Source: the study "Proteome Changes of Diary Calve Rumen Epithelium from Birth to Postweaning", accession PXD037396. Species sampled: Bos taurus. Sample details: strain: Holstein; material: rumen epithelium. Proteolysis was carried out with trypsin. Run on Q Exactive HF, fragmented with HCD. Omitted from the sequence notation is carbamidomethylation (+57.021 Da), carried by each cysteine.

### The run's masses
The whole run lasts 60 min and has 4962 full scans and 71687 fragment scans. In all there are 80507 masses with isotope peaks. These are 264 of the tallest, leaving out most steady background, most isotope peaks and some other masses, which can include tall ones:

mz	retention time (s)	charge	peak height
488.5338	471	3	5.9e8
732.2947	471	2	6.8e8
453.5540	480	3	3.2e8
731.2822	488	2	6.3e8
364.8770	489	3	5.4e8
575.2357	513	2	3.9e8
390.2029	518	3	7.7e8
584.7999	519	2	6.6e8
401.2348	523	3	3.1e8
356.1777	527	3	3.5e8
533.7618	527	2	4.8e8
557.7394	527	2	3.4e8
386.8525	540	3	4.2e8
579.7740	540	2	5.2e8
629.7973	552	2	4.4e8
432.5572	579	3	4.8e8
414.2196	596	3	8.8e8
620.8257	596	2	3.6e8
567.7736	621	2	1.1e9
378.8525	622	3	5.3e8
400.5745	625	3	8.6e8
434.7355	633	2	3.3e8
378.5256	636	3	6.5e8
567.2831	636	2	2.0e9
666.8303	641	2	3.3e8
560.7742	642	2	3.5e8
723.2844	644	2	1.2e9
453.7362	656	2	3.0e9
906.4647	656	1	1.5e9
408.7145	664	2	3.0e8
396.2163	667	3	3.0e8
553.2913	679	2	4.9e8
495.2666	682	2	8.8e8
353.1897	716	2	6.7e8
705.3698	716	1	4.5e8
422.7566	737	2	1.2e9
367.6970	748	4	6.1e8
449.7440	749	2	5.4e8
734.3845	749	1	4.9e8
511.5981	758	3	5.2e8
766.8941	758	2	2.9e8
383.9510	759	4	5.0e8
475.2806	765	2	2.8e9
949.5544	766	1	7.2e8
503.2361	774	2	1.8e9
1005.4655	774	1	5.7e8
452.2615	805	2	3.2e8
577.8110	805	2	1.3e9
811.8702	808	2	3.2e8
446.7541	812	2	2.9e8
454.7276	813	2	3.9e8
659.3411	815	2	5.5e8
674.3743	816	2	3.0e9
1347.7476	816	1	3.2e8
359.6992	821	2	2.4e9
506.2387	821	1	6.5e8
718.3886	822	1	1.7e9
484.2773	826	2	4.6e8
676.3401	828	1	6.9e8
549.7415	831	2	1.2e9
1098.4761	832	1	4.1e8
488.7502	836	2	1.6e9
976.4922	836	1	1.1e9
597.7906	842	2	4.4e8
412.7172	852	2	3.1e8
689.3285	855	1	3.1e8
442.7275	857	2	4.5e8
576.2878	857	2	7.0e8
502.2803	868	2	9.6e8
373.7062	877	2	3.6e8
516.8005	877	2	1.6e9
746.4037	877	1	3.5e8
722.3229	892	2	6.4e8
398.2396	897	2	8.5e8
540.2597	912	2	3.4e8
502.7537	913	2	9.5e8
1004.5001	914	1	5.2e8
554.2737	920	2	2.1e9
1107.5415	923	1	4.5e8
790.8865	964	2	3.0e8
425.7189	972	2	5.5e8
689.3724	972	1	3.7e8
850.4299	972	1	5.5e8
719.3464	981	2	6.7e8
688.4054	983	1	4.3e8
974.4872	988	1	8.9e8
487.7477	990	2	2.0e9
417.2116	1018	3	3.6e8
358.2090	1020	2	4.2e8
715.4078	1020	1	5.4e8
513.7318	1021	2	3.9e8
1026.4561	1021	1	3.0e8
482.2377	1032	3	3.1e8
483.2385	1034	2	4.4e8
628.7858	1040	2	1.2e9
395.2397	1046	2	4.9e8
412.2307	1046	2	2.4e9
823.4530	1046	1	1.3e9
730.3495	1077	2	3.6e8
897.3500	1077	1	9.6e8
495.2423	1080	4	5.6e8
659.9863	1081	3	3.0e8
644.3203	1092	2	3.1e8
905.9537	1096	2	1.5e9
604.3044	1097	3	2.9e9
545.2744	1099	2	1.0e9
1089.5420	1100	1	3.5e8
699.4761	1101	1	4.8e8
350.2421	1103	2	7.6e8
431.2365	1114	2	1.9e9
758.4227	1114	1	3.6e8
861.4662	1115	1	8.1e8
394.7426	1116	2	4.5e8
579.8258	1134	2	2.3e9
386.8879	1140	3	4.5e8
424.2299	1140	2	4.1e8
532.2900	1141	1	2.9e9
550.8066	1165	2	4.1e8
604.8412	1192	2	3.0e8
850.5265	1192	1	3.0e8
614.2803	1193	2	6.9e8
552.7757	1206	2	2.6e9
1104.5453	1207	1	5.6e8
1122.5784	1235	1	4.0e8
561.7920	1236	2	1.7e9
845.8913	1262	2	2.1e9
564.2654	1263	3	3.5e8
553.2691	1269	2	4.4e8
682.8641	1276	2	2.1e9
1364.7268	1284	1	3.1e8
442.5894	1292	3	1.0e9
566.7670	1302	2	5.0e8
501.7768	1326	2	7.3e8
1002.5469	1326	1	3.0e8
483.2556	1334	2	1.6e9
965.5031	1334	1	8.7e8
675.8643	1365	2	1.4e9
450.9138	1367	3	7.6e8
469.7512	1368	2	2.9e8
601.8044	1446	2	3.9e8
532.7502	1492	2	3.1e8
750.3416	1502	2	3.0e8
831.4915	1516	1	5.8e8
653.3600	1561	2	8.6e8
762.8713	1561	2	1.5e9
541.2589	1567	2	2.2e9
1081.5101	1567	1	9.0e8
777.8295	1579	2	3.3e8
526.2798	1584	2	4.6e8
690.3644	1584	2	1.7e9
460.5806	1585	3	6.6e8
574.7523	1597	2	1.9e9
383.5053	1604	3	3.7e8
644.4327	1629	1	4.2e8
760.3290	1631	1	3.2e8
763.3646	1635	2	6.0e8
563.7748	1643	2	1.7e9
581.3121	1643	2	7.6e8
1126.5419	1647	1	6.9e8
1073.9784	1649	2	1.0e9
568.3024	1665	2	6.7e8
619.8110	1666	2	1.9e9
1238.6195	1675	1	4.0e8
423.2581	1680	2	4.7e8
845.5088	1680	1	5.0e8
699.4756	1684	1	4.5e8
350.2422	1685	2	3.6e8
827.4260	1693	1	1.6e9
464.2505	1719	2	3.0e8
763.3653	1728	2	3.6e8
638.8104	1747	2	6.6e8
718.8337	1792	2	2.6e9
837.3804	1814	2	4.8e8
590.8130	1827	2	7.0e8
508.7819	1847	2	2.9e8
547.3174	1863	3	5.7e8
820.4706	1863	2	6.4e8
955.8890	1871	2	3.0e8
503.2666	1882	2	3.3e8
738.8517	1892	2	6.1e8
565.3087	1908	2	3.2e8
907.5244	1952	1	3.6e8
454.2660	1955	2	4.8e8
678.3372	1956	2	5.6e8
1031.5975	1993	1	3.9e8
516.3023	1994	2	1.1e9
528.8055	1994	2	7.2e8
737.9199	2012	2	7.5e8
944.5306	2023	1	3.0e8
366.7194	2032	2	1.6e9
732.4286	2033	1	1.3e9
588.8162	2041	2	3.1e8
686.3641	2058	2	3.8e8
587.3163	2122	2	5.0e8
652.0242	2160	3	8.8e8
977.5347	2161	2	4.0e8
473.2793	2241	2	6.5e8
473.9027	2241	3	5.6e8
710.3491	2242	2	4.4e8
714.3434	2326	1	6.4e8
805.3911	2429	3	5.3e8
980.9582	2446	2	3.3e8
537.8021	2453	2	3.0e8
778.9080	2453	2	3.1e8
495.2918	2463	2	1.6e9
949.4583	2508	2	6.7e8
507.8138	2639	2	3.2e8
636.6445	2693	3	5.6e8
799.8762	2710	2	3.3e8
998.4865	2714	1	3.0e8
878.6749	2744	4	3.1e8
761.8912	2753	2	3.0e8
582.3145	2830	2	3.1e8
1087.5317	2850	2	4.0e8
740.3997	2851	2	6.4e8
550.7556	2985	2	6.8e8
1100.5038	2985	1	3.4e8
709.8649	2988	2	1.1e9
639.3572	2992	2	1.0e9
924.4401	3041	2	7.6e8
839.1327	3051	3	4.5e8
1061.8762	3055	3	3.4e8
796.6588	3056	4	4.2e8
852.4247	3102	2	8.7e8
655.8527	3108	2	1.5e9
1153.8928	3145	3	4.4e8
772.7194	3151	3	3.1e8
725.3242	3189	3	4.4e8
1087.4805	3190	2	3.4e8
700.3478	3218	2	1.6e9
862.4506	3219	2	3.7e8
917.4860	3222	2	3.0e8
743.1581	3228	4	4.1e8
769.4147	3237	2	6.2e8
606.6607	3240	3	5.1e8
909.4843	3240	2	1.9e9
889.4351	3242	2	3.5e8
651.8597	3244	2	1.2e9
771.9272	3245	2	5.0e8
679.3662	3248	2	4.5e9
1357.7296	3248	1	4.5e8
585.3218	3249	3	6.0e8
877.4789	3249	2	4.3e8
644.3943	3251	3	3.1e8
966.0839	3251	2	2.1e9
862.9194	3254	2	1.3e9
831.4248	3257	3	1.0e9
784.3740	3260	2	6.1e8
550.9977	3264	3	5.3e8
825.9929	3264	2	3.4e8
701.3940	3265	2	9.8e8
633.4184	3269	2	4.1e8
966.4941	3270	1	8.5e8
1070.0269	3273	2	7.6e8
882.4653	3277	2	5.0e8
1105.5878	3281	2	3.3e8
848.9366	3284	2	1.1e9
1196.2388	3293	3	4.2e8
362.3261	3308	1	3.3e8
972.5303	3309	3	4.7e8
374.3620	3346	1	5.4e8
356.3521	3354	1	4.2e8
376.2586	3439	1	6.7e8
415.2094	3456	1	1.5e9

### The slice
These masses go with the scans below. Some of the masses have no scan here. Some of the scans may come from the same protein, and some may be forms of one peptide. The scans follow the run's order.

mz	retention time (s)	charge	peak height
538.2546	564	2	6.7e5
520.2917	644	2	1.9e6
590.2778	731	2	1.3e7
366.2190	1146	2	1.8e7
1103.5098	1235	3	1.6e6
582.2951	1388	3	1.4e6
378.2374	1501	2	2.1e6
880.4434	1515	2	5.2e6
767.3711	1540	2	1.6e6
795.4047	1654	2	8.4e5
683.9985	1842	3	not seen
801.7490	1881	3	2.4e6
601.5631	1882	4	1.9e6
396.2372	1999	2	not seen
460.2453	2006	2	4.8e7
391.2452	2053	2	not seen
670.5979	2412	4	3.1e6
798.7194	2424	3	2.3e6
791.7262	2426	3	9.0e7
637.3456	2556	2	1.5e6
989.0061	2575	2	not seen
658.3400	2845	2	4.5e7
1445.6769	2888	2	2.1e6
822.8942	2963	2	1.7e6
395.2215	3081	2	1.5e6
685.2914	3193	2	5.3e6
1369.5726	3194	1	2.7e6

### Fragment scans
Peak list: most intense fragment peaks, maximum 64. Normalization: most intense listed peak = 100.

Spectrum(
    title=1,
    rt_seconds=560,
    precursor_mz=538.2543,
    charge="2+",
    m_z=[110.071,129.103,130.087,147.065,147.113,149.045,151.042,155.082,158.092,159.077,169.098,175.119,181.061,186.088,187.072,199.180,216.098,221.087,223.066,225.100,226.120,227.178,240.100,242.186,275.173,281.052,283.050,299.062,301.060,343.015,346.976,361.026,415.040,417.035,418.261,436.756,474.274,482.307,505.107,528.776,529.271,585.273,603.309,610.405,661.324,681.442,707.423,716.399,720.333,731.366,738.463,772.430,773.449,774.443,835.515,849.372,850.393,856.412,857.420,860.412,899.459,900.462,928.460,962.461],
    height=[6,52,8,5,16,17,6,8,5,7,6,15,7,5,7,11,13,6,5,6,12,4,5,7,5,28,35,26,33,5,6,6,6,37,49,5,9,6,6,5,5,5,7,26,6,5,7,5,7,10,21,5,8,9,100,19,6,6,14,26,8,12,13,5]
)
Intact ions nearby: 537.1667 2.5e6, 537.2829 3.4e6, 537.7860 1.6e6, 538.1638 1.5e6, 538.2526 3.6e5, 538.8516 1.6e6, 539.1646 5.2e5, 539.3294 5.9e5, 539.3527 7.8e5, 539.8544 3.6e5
Candidate: SQEQEGLER (prob. 0.90)
Protein: Apoptotic chromatin condensation inducer 1 (ACIN1, A0ABI0NNR2)
Peak labels: y1-NH3 = 158.092; y1 = 175.119; b2 = 216.098; y5 = 603.309; y6 = 731.366; y7 = 860.412

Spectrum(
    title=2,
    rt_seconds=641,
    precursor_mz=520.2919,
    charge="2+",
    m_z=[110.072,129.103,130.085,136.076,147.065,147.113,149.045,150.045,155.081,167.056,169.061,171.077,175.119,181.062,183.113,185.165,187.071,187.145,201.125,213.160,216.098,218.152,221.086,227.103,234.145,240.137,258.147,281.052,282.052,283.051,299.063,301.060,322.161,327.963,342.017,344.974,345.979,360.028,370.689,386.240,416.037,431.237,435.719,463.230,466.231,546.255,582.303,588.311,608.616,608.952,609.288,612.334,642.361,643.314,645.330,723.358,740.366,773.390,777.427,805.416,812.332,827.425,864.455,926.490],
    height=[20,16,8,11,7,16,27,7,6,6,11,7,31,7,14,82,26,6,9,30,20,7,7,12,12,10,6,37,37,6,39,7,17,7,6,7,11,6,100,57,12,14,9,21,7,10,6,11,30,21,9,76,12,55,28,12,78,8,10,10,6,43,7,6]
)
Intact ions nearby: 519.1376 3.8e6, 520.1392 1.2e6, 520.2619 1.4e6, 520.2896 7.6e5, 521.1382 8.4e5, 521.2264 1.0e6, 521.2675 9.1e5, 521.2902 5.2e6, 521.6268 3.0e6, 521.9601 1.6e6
Candidate: LVSQPEPAAK (prob. 0.99)
Protein: Apoptotic chromatin condensation inducer 1 (ACIN1, A0ABI0NNR2)
Peak labels: y1-H2O = 129.103; y1-NH3 = 130.085; y1 = 147.113; a2 = 185.165; y2-NH3 = 201.125; b2 = 213.160; y2 = 218.152; int PAA = 240.137; y5++ = 258.147; y4 = 386.240; int PEPAA = 466.231; y6 = 612.334; y7-NH3 = 723.358; b8-NH3 = 805.416; y8 = 827.425; y9 = 926.490
Probably mixed in: EGIPPDQQR [z=2] - y1 = 175.119; b2 = 187.071; y3 = 431.237; b6 = 609.288; y5 = 643.314; y6 = 740.366

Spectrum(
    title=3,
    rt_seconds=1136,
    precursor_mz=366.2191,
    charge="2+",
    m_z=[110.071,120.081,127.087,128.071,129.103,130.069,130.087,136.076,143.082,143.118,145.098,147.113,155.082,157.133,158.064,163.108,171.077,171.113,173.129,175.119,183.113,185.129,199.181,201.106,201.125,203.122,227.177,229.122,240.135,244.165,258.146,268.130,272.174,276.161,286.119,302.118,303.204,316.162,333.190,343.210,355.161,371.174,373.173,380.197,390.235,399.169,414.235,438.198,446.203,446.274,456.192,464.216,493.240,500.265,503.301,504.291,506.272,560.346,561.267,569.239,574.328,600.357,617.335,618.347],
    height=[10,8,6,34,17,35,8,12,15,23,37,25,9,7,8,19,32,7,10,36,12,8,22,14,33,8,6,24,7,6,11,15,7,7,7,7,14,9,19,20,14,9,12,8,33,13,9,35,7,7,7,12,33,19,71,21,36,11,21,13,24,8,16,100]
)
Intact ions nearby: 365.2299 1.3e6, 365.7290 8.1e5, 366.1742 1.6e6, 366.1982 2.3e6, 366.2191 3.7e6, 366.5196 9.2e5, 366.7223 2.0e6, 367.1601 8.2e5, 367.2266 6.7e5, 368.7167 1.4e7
Candidate: IDISGVK (prob. 0.65); or something else (prob. 0.35)
Protein: Large ribosomal subunit protein eL6 (RPL6, Q58DQ3), if the peptide is right
Peak labels: y1-H2O = 129.103; y1-NH3 = 130.087; y1 = 147.113; a2 = 201.125; b2 = 229.122; int ISG-H2O = 240.135; int ISG = 258.146; y3 = 303.204; int DISG = 373.173; y4 = 390.235; y6 = 618.347

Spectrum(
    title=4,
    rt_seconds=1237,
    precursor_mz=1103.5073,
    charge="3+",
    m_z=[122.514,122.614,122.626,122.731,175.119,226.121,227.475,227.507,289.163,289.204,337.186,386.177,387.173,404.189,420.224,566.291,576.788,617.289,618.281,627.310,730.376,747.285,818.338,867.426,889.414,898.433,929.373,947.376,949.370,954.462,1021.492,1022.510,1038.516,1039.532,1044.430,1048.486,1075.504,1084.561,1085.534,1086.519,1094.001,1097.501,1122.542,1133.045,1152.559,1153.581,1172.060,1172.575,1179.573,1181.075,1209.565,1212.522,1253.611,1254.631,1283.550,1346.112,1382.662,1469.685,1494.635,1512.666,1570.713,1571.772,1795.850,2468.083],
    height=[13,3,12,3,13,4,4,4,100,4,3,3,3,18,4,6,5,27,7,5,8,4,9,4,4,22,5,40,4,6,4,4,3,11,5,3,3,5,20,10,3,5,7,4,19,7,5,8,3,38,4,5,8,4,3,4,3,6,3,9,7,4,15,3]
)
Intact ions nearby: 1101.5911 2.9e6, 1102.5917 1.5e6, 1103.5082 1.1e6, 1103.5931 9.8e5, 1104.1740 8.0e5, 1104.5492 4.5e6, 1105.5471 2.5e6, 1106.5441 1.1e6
Candidate: KCEAEEAEPPAATQPQTSETPTSHLPESER selected as M+1 (prob. 0.99)
Protein: Apoptotic chromatin condensation inducer 1 (ACIN1, A0ABI0NNR2)
Peak labels: y1 = 175.119; int QP = 226.121; int PPAA = 337.186; int PPAATQ = 566.291; y10++ = 576.788; y5 = 617.289; y11++ = 627.310; y6 = 730.376; b6 = 747.285; b7 = 818.338; y7 = 867.426; y16-H2O++ = 889.414; y16++ = 898.433; b8-H2O = 929.373; b8 = 947.376; y8 = 954.462; b9 = 1044.430; y19++ = 1048.486; y20-NH3++ = 1075.504; precursor-NH3+++ = 1097.501; y10 = 1152.559; y22-H2O++ = 1172.060; y22-NH3++ = 1172.575; y22++ = 1181.075; b11 = 1212.522; y11 = 1253.611; b12 = 1283.550; b25++ = 1346.112; y12 = 1382.662; y13 = 1469.685; b14-H2O = 1494.635; b14 = 1512.666; y14 = 1570.713; y16 = 1795.850

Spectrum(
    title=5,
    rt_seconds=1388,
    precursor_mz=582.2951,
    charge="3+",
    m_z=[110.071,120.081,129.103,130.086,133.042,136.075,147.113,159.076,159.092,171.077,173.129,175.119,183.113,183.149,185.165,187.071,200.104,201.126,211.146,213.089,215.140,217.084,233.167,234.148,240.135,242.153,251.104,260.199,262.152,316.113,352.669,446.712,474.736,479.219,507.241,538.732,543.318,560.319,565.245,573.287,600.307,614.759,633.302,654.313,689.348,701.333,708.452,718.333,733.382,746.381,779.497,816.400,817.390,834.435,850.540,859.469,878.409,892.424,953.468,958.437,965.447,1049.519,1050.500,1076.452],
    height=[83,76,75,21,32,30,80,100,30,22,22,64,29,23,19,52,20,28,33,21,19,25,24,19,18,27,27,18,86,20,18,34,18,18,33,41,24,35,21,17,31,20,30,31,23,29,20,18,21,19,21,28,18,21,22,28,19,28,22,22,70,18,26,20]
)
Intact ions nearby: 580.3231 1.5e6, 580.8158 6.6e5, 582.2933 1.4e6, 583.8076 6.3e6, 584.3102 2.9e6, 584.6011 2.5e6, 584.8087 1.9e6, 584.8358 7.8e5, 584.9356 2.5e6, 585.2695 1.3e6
Candidate: LCRPCQAAVEHYIK (prob. 0.90)
Protein: Transmembrane protein 201 (TMEM201, Q32PF0)
Peak labels: Imm-H = 110.071; y1-H2O = 129.103; y1-NH3 = 130.086; Imm-C(cam) = 133.042; Imm-Y = 136.075; y1 = 147.113; y2 = 260.199; b8++ = 479.219; y4 = 560.319; y13++ = 816.400; y7 = 859.469

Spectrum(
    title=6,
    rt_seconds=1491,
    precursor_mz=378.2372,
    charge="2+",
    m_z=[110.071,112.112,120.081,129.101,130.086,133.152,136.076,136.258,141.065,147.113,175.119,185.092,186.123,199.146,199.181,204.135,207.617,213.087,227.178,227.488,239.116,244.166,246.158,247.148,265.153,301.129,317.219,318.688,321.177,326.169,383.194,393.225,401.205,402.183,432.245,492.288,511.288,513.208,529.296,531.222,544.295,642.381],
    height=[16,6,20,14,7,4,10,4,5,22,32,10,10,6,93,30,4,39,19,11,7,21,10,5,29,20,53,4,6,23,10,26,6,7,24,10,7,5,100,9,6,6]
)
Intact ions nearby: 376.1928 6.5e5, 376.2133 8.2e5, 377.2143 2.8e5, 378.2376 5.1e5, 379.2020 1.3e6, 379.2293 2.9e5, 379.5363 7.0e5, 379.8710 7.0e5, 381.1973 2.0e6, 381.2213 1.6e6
Candidate: LIPDAVK (prob. 0.98)
Protein: Beta-arrestin-1 (ARRB1, A0A3Q1LPK1)
Peak labels: y1-H2O = 129.101; y1-NH3 = 130.086; y1 = 147.113; int PD-CO = 185.092; a2 = 199.181; y4-H2O++ = 207.617; int PD = 213.087; b2 = 227.178; y5++ = 265.153; y3 = 317.219; int IPD = 326.169; int PDAV = 383.194; y4 = 432.245; b5-H2O = 492.288; y5-H2O = 511.288; y5 = 529.296; y6 = 642.381

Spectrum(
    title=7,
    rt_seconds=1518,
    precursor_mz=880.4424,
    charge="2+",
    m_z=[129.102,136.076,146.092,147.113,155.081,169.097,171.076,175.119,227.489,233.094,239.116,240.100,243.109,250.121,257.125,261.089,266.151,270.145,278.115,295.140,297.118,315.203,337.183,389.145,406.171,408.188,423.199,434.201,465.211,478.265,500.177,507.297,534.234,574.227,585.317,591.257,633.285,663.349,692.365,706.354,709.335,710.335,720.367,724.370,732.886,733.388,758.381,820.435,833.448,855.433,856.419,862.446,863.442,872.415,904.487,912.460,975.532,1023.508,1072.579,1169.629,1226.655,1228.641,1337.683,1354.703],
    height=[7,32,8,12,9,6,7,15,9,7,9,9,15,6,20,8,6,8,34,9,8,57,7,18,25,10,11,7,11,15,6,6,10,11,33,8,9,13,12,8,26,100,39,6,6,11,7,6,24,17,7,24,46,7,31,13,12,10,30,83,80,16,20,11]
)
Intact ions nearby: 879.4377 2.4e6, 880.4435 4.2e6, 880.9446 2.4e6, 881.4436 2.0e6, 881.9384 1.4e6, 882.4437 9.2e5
Candidate: YNQQGPPAALGGQYPAK (prob. 0.99)
Protein: Dermokine (DMKN, A0A3Q1LM47)
Peak labels: y1-H2O = 129.102; Imm-Y = 136.076; y1 = 147.113; int GP = 155.081; int PA = 169.097; int NQ = 243.109; a2 = 250.121; int QQ = 257.125; b2-NH3 = 261.089; int PPA = 266.151; b2 = 278.115; y3 = 315.203; b3-NH3 = 389.145; b3 = 406.171; y4 = 478.265; b4 = 534.234; b5-NH3 = 574.227; y12++ = 585.317; b5 = 591.257; y6 = 663.349; y7 = 720.367; y15-NH3++ = 733.388; y8 = 833.448; y9 = 904.487; y10 = 975.532; b10-NH3 = 1023.508; y11 = 1072.579; y12 = 1169.629; y13 = 1226.655; y14-NH3 = 1337.683; y14 = 1354.703

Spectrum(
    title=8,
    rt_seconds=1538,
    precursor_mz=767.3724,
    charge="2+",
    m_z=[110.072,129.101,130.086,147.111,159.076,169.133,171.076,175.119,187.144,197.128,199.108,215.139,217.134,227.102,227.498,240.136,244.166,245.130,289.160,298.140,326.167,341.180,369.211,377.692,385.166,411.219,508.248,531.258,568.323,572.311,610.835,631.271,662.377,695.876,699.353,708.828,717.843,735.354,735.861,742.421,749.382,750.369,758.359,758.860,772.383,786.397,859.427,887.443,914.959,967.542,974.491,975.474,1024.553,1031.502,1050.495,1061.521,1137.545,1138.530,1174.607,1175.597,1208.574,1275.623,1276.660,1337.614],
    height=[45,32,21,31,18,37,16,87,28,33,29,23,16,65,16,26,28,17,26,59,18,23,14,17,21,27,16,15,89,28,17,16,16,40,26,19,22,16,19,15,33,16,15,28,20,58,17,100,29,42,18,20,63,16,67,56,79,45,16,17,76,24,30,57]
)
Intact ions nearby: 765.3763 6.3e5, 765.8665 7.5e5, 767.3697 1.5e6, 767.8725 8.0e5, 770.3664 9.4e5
Candidate: VPEASYTSMPGAAPR (prob. 0.99)
Protein: Phosphoprotein membrane anchor with glycosphingolipid microdomains 1 (PAG1, F1MQC1)
Peak labels: a2 = 169.133; y1 = 175.119; b2 = 197.128; int AAP = 240.136; int PEA = 298.140; b3 = 326.167; y6 = 568.323; y7 = 699.353; y14-H2O++ = 708.828; y14++ = 717.843; precursor-H2O++ = 758.359; precursor-NH3++ = 758.860; y8 = 786.397; y9 = 887.443; y10 = 1050.495; y11 = 1137.545; y12 = 1208.574; y13 = 1337.614

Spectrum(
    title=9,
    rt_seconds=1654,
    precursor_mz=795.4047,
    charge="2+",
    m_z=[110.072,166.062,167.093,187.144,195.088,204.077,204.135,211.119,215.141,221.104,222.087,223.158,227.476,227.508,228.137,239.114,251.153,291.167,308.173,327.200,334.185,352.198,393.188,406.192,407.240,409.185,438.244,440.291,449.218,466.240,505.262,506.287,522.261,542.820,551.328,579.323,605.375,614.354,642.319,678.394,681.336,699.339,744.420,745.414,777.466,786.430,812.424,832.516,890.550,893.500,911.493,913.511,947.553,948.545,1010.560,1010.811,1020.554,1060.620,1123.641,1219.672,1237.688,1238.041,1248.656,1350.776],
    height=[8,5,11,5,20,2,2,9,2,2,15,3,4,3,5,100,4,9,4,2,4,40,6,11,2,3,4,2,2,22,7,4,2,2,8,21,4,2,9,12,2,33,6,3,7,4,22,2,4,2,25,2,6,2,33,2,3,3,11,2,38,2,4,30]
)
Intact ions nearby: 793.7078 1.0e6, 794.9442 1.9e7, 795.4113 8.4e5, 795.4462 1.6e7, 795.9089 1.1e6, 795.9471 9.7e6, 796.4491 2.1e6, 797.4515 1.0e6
Candidate: unknown

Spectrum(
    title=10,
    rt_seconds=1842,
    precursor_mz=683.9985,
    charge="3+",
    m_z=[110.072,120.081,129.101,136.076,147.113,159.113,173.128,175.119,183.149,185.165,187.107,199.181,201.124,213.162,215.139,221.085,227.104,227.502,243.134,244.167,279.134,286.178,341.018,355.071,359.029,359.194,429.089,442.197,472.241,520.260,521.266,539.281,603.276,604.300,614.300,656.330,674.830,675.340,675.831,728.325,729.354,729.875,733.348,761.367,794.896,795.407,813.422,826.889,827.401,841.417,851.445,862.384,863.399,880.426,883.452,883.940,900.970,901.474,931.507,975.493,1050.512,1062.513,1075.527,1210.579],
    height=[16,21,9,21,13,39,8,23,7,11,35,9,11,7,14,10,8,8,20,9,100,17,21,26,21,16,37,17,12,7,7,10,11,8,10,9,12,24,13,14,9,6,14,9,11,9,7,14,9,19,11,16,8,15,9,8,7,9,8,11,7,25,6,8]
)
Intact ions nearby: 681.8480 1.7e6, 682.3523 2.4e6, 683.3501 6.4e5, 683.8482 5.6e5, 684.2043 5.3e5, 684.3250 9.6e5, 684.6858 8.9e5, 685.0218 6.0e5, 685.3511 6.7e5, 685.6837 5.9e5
Candidate: QVRDDNLFSLEEEGKDR (prob. 0.99)
Protein: EMD protein (EMD, Q3SX08)
Peak labels: Imm-F = 120.081; y1 = 175.119; y5 = 604.300; b5 = 614.300; b6 = 728.325; y6 = 733.348; a7 = 813.422; b7 = 841.417; y7 = 862.384; y8 = 975.493; y9 = 1062.513; b9 = 1075.527

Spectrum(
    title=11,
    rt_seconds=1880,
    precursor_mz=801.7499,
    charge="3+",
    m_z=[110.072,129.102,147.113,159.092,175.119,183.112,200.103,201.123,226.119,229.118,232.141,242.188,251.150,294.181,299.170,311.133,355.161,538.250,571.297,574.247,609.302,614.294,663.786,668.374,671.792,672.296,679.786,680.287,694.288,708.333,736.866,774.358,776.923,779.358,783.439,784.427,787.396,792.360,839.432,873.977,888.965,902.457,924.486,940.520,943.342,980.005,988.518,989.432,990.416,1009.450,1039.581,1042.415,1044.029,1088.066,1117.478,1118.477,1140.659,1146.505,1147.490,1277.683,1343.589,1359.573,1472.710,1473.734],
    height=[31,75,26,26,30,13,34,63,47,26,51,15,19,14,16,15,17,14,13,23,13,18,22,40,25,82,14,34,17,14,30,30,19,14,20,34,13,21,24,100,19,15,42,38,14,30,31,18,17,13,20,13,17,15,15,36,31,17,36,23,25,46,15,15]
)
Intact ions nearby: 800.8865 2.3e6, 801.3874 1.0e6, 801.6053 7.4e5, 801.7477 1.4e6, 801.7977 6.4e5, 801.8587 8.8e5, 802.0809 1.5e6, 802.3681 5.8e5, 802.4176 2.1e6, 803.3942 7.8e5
Candidate: EVAQQAVDADVHTVGVSTLAAGHK (prob. 0.90)
Protein: Methylmalonyl-CoA mutase, mitochondrial (MMUT, Q9GK13)
Peak labels: Imm-H = 110.072; y1-H2O = 129.102; y1 = 147.113; int AAG = 200.103; a2 = 201.123; b2 = 229.118; int VAQ = 299.170; b6-H2O = 609.302; y8 = 784.427; y17++ = 839.432; y18++ = 888.965; y19++ = 924.486; y10 = 940.520; y20-NH3++ = 980.005; y20++ = 988.518; b10-H2O = 1009.450; y11 = 1039.581; y21-NH3++ = 1044.029; y22++ = 1088.066; y12 = 1140.659; y13 = 1277.683

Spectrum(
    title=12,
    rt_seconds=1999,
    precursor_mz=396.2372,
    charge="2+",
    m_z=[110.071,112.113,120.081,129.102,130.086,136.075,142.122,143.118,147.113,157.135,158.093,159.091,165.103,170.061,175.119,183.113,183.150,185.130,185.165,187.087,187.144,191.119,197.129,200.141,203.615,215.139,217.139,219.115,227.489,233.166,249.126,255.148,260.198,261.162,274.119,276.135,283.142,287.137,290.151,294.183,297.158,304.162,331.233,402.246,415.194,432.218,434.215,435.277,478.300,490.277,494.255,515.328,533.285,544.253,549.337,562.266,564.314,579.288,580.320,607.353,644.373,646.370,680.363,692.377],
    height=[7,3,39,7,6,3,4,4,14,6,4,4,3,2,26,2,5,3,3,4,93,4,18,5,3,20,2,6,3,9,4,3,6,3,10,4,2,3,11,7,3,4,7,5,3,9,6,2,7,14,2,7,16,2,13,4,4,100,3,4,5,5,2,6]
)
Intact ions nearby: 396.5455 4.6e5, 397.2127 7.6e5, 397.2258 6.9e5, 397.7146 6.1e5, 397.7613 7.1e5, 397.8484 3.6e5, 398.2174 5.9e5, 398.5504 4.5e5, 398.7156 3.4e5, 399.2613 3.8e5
Candidate: EIAFAIK (prob. 0.99)
Protein: Methylmalonyl-CoA mutase, mitochondrial (MMUT, Q9GK13)
Peak labels: Imm-F = 120.081; y1-H2O = 129.102; y1-NH3 = 130.086; y1 = 147.113; a2 = 215.139; y2 = 260.198; y3 = 331.233; y4 = 478.300; y5 = 549.337

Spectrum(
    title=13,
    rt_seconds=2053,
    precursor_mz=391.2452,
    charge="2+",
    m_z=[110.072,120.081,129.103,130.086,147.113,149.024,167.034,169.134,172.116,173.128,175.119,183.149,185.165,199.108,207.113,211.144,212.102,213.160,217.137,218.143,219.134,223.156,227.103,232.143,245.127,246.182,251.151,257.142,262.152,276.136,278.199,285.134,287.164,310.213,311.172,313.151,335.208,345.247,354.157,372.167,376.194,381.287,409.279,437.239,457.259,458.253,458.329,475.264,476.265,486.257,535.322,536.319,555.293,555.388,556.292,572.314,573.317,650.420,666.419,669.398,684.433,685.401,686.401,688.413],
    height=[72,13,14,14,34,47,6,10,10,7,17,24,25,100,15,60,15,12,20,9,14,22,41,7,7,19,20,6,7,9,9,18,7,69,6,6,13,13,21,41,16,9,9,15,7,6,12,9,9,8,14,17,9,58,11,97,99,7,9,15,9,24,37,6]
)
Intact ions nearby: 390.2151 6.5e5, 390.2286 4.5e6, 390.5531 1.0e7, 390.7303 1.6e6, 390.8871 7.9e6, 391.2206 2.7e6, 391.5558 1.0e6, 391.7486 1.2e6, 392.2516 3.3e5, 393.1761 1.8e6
Candidate: PEPLVVK (prob. 0.99)
Protein: Methanethiol oxidase (SELENBP1, Q2KJ32)
Peak labels: y1-H2O = 129.103; y1-NH3 = 130.086; y1 = 147.113; a2 = 199.108; b2 = 227.103; y2 = 246.182; y5++ = 278.199; int PLV = 310.213; y3 = 345.247; int PLVV = 409.279; b4 = 437.239; y4 = 458.329; y5 = 555.388; y6-H2O = 666.419; y6 = 684.433

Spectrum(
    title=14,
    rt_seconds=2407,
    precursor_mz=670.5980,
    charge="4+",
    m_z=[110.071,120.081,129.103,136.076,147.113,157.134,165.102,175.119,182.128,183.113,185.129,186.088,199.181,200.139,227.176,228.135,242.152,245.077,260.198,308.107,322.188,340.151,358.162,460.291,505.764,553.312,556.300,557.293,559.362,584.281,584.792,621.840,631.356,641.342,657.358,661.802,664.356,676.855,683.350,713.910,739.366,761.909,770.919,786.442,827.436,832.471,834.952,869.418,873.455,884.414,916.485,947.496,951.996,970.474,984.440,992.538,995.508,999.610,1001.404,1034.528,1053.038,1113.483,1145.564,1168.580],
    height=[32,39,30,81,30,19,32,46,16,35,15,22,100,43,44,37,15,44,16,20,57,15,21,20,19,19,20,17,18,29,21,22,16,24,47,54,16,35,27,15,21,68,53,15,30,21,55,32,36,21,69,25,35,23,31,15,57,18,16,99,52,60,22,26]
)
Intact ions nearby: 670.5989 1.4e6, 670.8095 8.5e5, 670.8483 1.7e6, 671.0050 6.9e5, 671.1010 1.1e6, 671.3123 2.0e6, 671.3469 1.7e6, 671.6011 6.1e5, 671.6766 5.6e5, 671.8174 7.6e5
Candidate: LLYGQDSAYQNIAHYRPISNISR (prob. 0.99)
Protein: EMD protein (EMD, Q3SX08)
Peak labels: Imm-H = 110.071; Imm-Y = 136.076; int IA-CO = 157.134; y1 = 175.119; int IA = 185.129; int GQ = 186.088; a2 = 199.181; b2 = 227.176; y9++ = 553.312; y10++ = 621.840; y11++ = 657.358; y12++ = 713.910; y13-H2O++ = 761.909; y13++ = 770.919; y7 = 786.442; y14++ = 834.952; b15++ = 869.418; y15++ = 916.485; y16++ = 951.996; y17++ = 995.508; y18++ = 1053.038; y20++ = 1145.564
Probably mixed in: QVEDGEVFDFR [z=2] - b2 = 228.135; y2 = 322.188; y4 = 584.281; y5 = 683.350; y8 = 984.440; y9 = 1113.483

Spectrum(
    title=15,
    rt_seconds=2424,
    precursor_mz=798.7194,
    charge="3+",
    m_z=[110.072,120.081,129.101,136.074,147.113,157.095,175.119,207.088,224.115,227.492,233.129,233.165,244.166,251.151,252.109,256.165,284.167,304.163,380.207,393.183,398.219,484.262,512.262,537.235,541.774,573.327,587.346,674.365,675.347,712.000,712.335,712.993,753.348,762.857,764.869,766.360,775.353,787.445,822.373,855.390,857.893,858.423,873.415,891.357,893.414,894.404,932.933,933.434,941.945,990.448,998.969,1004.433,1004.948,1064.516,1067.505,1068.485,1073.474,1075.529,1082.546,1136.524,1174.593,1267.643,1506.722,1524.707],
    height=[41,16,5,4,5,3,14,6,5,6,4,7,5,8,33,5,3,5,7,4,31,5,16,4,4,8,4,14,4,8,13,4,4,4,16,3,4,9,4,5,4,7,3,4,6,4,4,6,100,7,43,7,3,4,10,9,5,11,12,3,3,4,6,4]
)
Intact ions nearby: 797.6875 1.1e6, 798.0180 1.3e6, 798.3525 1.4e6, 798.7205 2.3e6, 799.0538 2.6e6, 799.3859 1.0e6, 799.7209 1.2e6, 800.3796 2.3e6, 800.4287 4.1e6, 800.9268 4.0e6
Candidate: FLHNPAADQGFVGCALGSNIQR with a sodium ion in place of a proton (+21.982 Da) (unlocalised) (prob. 0.90)
Protein: Methanethiol oxidase (SELENBP1, Q2KJ32)
Peak labels: Imm-H = 110.072; Imm-F = 120.081; int VG-CO = 129.101; int VG = 157.095; y1 = 175.119; int HN-CO = 224.115; a2 = 233.165; int LH = 251.151; int HN = 252.109; int GFV = 304.163; b3-H2O = 380.207; b3 = 398.219; b4 = 512.262; b10++ = 537.235; y6 = 674.365; y20+++ = 712.000; y20+++ isotope = 712.335; y7 = 787.445; y15++ = 822.373; y16++ = 857.893; y17++ = 893.414; b18++ = 932.933; y18-NH3++ = 933.434; y18++ = 941.945; y19-NH3++ = 990.448; y19++ = 998.969; y20++ = 1067.505; b10 = 1073.474; y10 = 1075.529; y11 = 1174.593; y14 = 1506.722

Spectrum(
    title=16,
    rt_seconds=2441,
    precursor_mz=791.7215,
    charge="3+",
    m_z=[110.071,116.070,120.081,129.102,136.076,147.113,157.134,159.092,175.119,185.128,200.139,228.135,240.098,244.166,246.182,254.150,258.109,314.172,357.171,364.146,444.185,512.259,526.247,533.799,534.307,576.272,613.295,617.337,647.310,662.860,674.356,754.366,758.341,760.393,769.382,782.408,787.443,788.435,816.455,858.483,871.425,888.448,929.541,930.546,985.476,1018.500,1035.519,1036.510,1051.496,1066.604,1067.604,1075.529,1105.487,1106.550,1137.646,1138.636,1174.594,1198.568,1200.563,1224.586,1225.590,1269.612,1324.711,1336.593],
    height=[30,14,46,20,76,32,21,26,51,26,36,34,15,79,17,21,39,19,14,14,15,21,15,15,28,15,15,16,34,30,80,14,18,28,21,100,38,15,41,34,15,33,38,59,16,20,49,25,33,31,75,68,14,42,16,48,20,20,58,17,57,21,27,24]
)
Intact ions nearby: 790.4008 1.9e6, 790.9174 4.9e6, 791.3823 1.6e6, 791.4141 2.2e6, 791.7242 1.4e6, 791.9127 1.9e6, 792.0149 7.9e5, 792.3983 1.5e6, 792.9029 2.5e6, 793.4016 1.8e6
Candidate: FLHNPAADQGFVGCALGSNIQR selected as M+1 (prob. 0.90)
Protein: Methanethiol oxidase (SELENBP1, Q2KJ32)
Peak labels: Imm-H = 110.071; Imm-F = 120.081; y1 = 175.119; int AAD = 258.109; b4 = 512.259; b10++ = 526.247; y5 = 617.337; y6 = 674.356; y7 = 787.443; y8 = 858.483; y9 = 1018.500; b10 = 1051.496; y10 = 1075.529; y11 = 1174.594; b11 = 1198.568

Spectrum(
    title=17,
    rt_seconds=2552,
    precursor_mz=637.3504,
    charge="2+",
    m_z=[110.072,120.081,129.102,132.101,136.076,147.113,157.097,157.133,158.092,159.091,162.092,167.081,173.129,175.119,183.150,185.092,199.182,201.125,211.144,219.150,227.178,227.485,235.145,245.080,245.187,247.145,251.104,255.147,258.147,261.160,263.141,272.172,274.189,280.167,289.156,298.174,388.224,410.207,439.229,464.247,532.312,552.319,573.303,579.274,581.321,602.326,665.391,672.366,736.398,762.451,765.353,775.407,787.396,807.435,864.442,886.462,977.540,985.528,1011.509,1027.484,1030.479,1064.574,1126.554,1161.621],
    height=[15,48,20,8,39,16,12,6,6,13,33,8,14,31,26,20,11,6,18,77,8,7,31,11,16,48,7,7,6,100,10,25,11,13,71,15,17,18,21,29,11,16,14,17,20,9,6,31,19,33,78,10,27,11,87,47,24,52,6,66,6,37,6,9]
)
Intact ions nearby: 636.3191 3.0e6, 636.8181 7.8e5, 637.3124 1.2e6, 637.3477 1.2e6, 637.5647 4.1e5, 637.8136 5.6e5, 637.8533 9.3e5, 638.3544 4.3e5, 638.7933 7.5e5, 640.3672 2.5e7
Candidate: [Delta:H(2)C(2)]-VYVVDVATEPR (prob. 0.80); or something else (prob. 0.20)
Protein: Methanethiol oxidase (SELENBP1, Q2KJ32), if the peptide is right
Peak labels: Imm-Y = 136.076; y1-NH3 = 158.092; y1 = 175.119; y2-NH3 = 255.147; a2 = 261.160; y2 = 272.172; b2 = 289.156; b3 = 388.224; y5 = 573.303; b5 = 602.326; y6 = 672.366; y7 = 787.396; y8 = 886.462; y9 = 985.528

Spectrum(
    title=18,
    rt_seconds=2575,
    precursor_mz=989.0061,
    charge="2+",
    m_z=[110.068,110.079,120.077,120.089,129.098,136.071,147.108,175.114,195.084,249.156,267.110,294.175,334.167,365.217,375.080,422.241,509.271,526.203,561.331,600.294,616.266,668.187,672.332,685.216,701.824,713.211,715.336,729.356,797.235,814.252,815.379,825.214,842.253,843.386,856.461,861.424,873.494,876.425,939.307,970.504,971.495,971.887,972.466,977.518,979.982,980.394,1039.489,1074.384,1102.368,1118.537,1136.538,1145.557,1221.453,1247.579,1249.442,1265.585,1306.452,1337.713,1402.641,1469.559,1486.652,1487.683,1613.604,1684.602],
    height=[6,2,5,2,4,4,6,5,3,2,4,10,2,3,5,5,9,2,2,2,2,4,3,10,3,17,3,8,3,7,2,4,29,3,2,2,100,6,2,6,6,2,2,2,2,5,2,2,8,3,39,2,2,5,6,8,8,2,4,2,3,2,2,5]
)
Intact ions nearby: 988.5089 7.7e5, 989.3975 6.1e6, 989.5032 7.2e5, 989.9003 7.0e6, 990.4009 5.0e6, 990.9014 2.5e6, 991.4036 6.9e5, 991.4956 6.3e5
Candidate: ICDHLFNVSSSSALNLAK selected as M+1 (prob. 0.50); or GLAGMGLGVQSMKSSGGGARR (prob. 0.15); or something else (prob. 0.35)
The fragments do not clearly separate these candidates.
Protein: Double-stranded RNA-specific adenosine deaminase (ADAR, A0AAA9S255), if the peptide is right
Peak labels (top candidate): b4 = 526.203; y10 = 977.518; precursor-NH3++ = 979.982; y13 = 1337.713

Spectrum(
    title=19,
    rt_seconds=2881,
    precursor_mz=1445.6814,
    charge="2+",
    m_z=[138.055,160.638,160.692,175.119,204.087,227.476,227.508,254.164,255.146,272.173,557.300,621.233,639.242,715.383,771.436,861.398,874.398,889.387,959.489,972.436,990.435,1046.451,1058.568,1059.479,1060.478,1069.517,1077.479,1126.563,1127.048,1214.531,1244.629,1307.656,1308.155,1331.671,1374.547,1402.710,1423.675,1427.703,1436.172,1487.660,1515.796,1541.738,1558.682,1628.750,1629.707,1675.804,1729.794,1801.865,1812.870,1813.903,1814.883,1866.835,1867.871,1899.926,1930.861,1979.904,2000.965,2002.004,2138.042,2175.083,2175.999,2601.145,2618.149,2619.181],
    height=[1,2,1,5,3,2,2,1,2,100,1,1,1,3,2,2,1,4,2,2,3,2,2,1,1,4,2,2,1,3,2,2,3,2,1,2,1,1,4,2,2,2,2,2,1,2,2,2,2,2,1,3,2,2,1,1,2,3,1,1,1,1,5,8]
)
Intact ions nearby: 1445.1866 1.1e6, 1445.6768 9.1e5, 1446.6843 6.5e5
Candidate: CDLSYLHTSHCLASGEVMISALGDPR selected as M+1 (prob. 0.99)
Protein: Methanethiol oxidase (SELENBP1, Q2KJ32)
Peak labels: y1 = 175.119; y2-H2O = 254.164; y2-NH3 = 255.146; y2 = 272.173; y5 = 557.300; b5-H2O = 621.233; b5 = 639.242; y7 = 715.383; a7 = 861.398; b7 = 889.387; y9 = 959.489; b8-H2O = 972.436; b8 = 990.435; y10 = 1058.568; y20++ = 1069.517; b9 = 1077.479; b10 = 1214.531; y12 = 1244.629; y24++ = 1307.656; y24++ isotope = 1308.155; y13 = 1331.671; b11 = 1374.547; y14 = 1402.710; precursor-H2O++ = 1436.172; b12 = 1487.660; y15 = 1515.796; b13 = 1558.682; y16 = 1675.804; y17 = 1812.870; y18 = 1899.926; b17 = 1930.861; y19 = 2000.965; y20 = 2138.042; b24 = 2618.149

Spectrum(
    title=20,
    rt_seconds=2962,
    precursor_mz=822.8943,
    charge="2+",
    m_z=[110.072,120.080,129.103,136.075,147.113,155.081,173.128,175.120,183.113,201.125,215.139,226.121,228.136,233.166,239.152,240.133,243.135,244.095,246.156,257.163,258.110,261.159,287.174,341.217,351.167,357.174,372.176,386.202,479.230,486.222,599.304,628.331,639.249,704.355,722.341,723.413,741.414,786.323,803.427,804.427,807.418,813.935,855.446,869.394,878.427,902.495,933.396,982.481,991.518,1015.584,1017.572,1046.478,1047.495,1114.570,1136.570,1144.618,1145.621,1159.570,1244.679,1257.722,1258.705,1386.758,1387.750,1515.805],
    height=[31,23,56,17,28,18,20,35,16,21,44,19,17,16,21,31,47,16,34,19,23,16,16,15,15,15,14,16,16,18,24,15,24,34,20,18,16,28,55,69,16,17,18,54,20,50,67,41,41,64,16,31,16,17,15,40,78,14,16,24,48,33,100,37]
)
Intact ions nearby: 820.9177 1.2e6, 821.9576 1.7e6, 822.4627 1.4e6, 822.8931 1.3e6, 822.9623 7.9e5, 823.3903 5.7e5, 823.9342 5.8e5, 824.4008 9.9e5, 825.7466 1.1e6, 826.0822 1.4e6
Candidate: LEENLIFFCQM[Oxidation]GK (prob. 0.99)
Protein: Thiosulfate sulfurtransferase like domain containing 1 (TSTD1, F1MW03)
Peak labels: Imm-F = 120.080; y1-H2O = 129.103; y1 = 147.113; a2 = 215.139; b2 = 243.135; y3-CH4SO = 287.174; int NLI = 341.217; y3 = 351.167; int ENL = 357.174; b3 = 372.176; y4 = 479.230; b4 = 486.222; b5 = 599.304; y5 = 639.249; y6 = 786.323; y7-CH4SO = 869.394; y7 = 933.396; y8-CH4SO = 982.481; y8 = 1046.478; y9 = 1159.570

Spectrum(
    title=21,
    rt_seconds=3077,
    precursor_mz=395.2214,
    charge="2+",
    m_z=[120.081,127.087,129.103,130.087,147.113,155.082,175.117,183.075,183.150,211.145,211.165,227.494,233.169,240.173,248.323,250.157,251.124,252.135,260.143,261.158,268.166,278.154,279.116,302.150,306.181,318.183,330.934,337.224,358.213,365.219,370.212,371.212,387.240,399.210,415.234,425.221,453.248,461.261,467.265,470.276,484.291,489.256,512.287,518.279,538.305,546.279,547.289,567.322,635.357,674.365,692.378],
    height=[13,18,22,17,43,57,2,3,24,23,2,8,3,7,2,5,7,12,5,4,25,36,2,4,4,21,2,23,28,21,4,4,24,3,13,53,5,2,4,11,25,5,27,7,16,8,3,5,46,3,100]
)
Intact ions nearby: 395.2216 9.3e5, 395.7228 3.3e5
Candidate: PGPLFMK (prob. 0.99)
Protein: Glutathione S-transferase Mu 1 (GSTM1, Q9N0V4)
Peak labels: Imm-F = 120.081; a2 = 127.087; y1-H2O = 129.103; y1-NH3 = 130.087; y1 = 147.113; b2 = 155.082; int PL-CO = 183.150; int PL = 211.145; b3 = 252.135; y2-H2O = 260.143; int LF = 261.158; int GPL = 268.166; y2 = 278.154; int FM = 279.116; y5++ = 318.183; a4 = 337.224; int PLF = 358.213; b4 = 365.219; int GPLF = 415.234; y3 = 425.221; a5 = 484.291; int PLFM = 489.256; b5 = 512.287; y4 = 538.305; y5 = 635.357; y6 = 692.378

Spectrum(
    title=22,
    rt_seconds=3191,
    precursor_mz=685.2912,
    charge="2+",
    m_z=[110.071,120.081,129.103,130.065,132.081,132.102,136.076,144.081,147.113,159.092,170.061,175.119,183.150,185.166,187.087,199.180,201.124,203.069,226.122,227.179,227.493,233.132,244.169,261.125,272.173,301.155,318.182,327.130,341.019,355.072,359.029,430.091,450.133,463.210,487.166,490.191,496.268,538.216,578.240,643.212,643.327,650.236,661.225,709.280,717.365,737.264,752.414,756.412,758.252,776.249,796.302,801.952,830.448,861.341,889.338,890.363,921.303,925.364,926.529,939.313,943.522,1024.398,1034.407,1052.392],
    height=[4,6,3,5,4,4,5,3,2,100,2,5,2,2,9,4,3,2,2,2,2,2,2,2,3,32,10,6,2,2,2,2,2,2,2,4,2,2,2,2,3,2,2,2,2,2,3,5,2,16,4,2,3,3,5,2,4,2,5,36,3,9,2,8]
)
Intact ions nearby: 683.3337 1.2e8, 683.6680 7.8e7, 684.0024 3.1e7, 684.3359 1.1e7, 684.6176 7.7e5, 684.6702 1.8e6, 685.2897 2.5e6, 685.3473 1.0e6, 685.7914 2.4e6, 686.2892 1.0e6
Candidate: YPGGDCSSDIWL (prob. 0.99)
Protein: Methanethiol oxidase (SELENBP1, Q2KJ32)
Peak labels: y1 = 132.102; Imm-Y = 136.076; Imm-W = 159.092; a2 = 233.132; b2 = 261.125; y2 = 318.182; int PGGD = 327.130; int DCSS = 450.133; b5 = 490.191; b6 = 650.236; b7 = 737.264; b9-H2O = 921.303; b9 = 939.313; a10 = 1024.398; b10-H2O = 1034.407; b10 = 1052.392

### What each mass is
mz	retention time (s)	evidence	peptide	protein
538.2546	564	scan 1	SQEQEGLER	ACIN1
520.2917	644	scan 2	LVSQPEPAAK	ACIN1
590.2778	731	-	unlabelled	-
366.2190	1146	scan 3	IDISGVK (uncertain)	RPL6, if the peptide is right
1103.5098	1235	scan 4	KCEAEEAEPPAATQPQTSETPTSHLPESER selected as M+1	ACIN1
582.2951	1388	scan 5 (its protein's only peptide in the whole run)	LCRPCQAAVEHYIK	TMEM201 (rests on one peptide)
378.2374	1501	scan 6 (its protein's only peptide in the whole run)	LIPDAVK	ARRB1 (rests on one peptide)
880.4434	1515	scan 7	YNQQGPPAALGGQYPAK	DMKN
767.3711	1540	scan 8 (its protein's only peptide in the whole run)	VPEASYTSMPGAAPR	PAG1 (rests on one peptide)
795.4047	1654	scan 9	unlabelled	-
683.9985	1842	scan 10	QVRDDNLFSLEEEGKDR	EMD
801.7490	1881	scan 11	EVAQQAVDADVHTVGVSTLAAGHK	MMUT
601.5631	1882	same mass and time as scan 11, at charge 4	EVAQQAVDADVHTVGVSTLAAGHK	MMUT
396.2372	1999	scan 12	EIAFAIK	MMUT
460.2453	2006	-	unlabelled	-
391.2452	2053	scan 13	PEPLVVK	SELENBP1
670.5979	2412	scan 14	LLYGQDSAYQNIAHYRPISNISR	EMD
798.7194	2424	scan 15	FLHNPAADQGFVGCALGSNIQR with a sodium ion in place of a proton (+21.982 Da) (unlocalised)	SELENBP1
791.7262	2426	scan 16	FLHNPAADQGFVGCALGSNIQR selected as M+1	SELENBP1
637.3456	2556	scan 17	[Delta:H(2)C(2)]-VYVVDVATEPR (uncertain)	SELENBP1, if the peptide is right
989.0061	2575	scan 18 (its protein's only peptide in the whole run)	ICDHLFNVSSSSALNLAK selected as M+1 (uncertain)	ADAR, if the peptide is right (rests on one peptide)
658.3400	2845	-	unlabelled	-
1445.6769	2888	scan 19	CDLSYLHTSHCLASGEVMISALGDPR selected as M+1	SELENBP1
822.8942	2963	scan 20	LEENLIFFCQM[Oxidation]GK	TSTD1
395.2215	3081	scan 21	PGPLFMK	GSTM1
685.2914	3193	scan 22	YPGGDCSSDIWL	SELENBP1
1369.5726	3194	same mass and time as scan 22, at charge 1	YPGGDCSSDIWL	SELENBP1

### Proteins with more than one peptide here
- Scans 1, 2 and 4: 3 peptides of Apoptotic chromatin condensation inducer 1 (ACIN1, A0ABI0NNR2). These scans cover residues 329-337, 701-710 and 725-754 of its 1334 residues.
- Scans 10 and 14: 2 peptides of EMD protein (EMD, Q3SX08). These scans cover residues 134-150 and 153-175 of its 261 residues.
- Scans 11 and 12: 2 peptides of Methylmalonyl-CoA mutase, mitochondrial (MMUT, Q9GK13). These scans cover residues 596-602 and 656-679 of its 750 residues.
- Scans 13, 15, 16, 19 and 22: 4 peptides of Methanethiol oxidase (SELENBP1, Q2KJ32). These scans cover residues 131-156, 255-276, 373-379 and 461-472 of its 472 residues. Scan 17 may belong here too.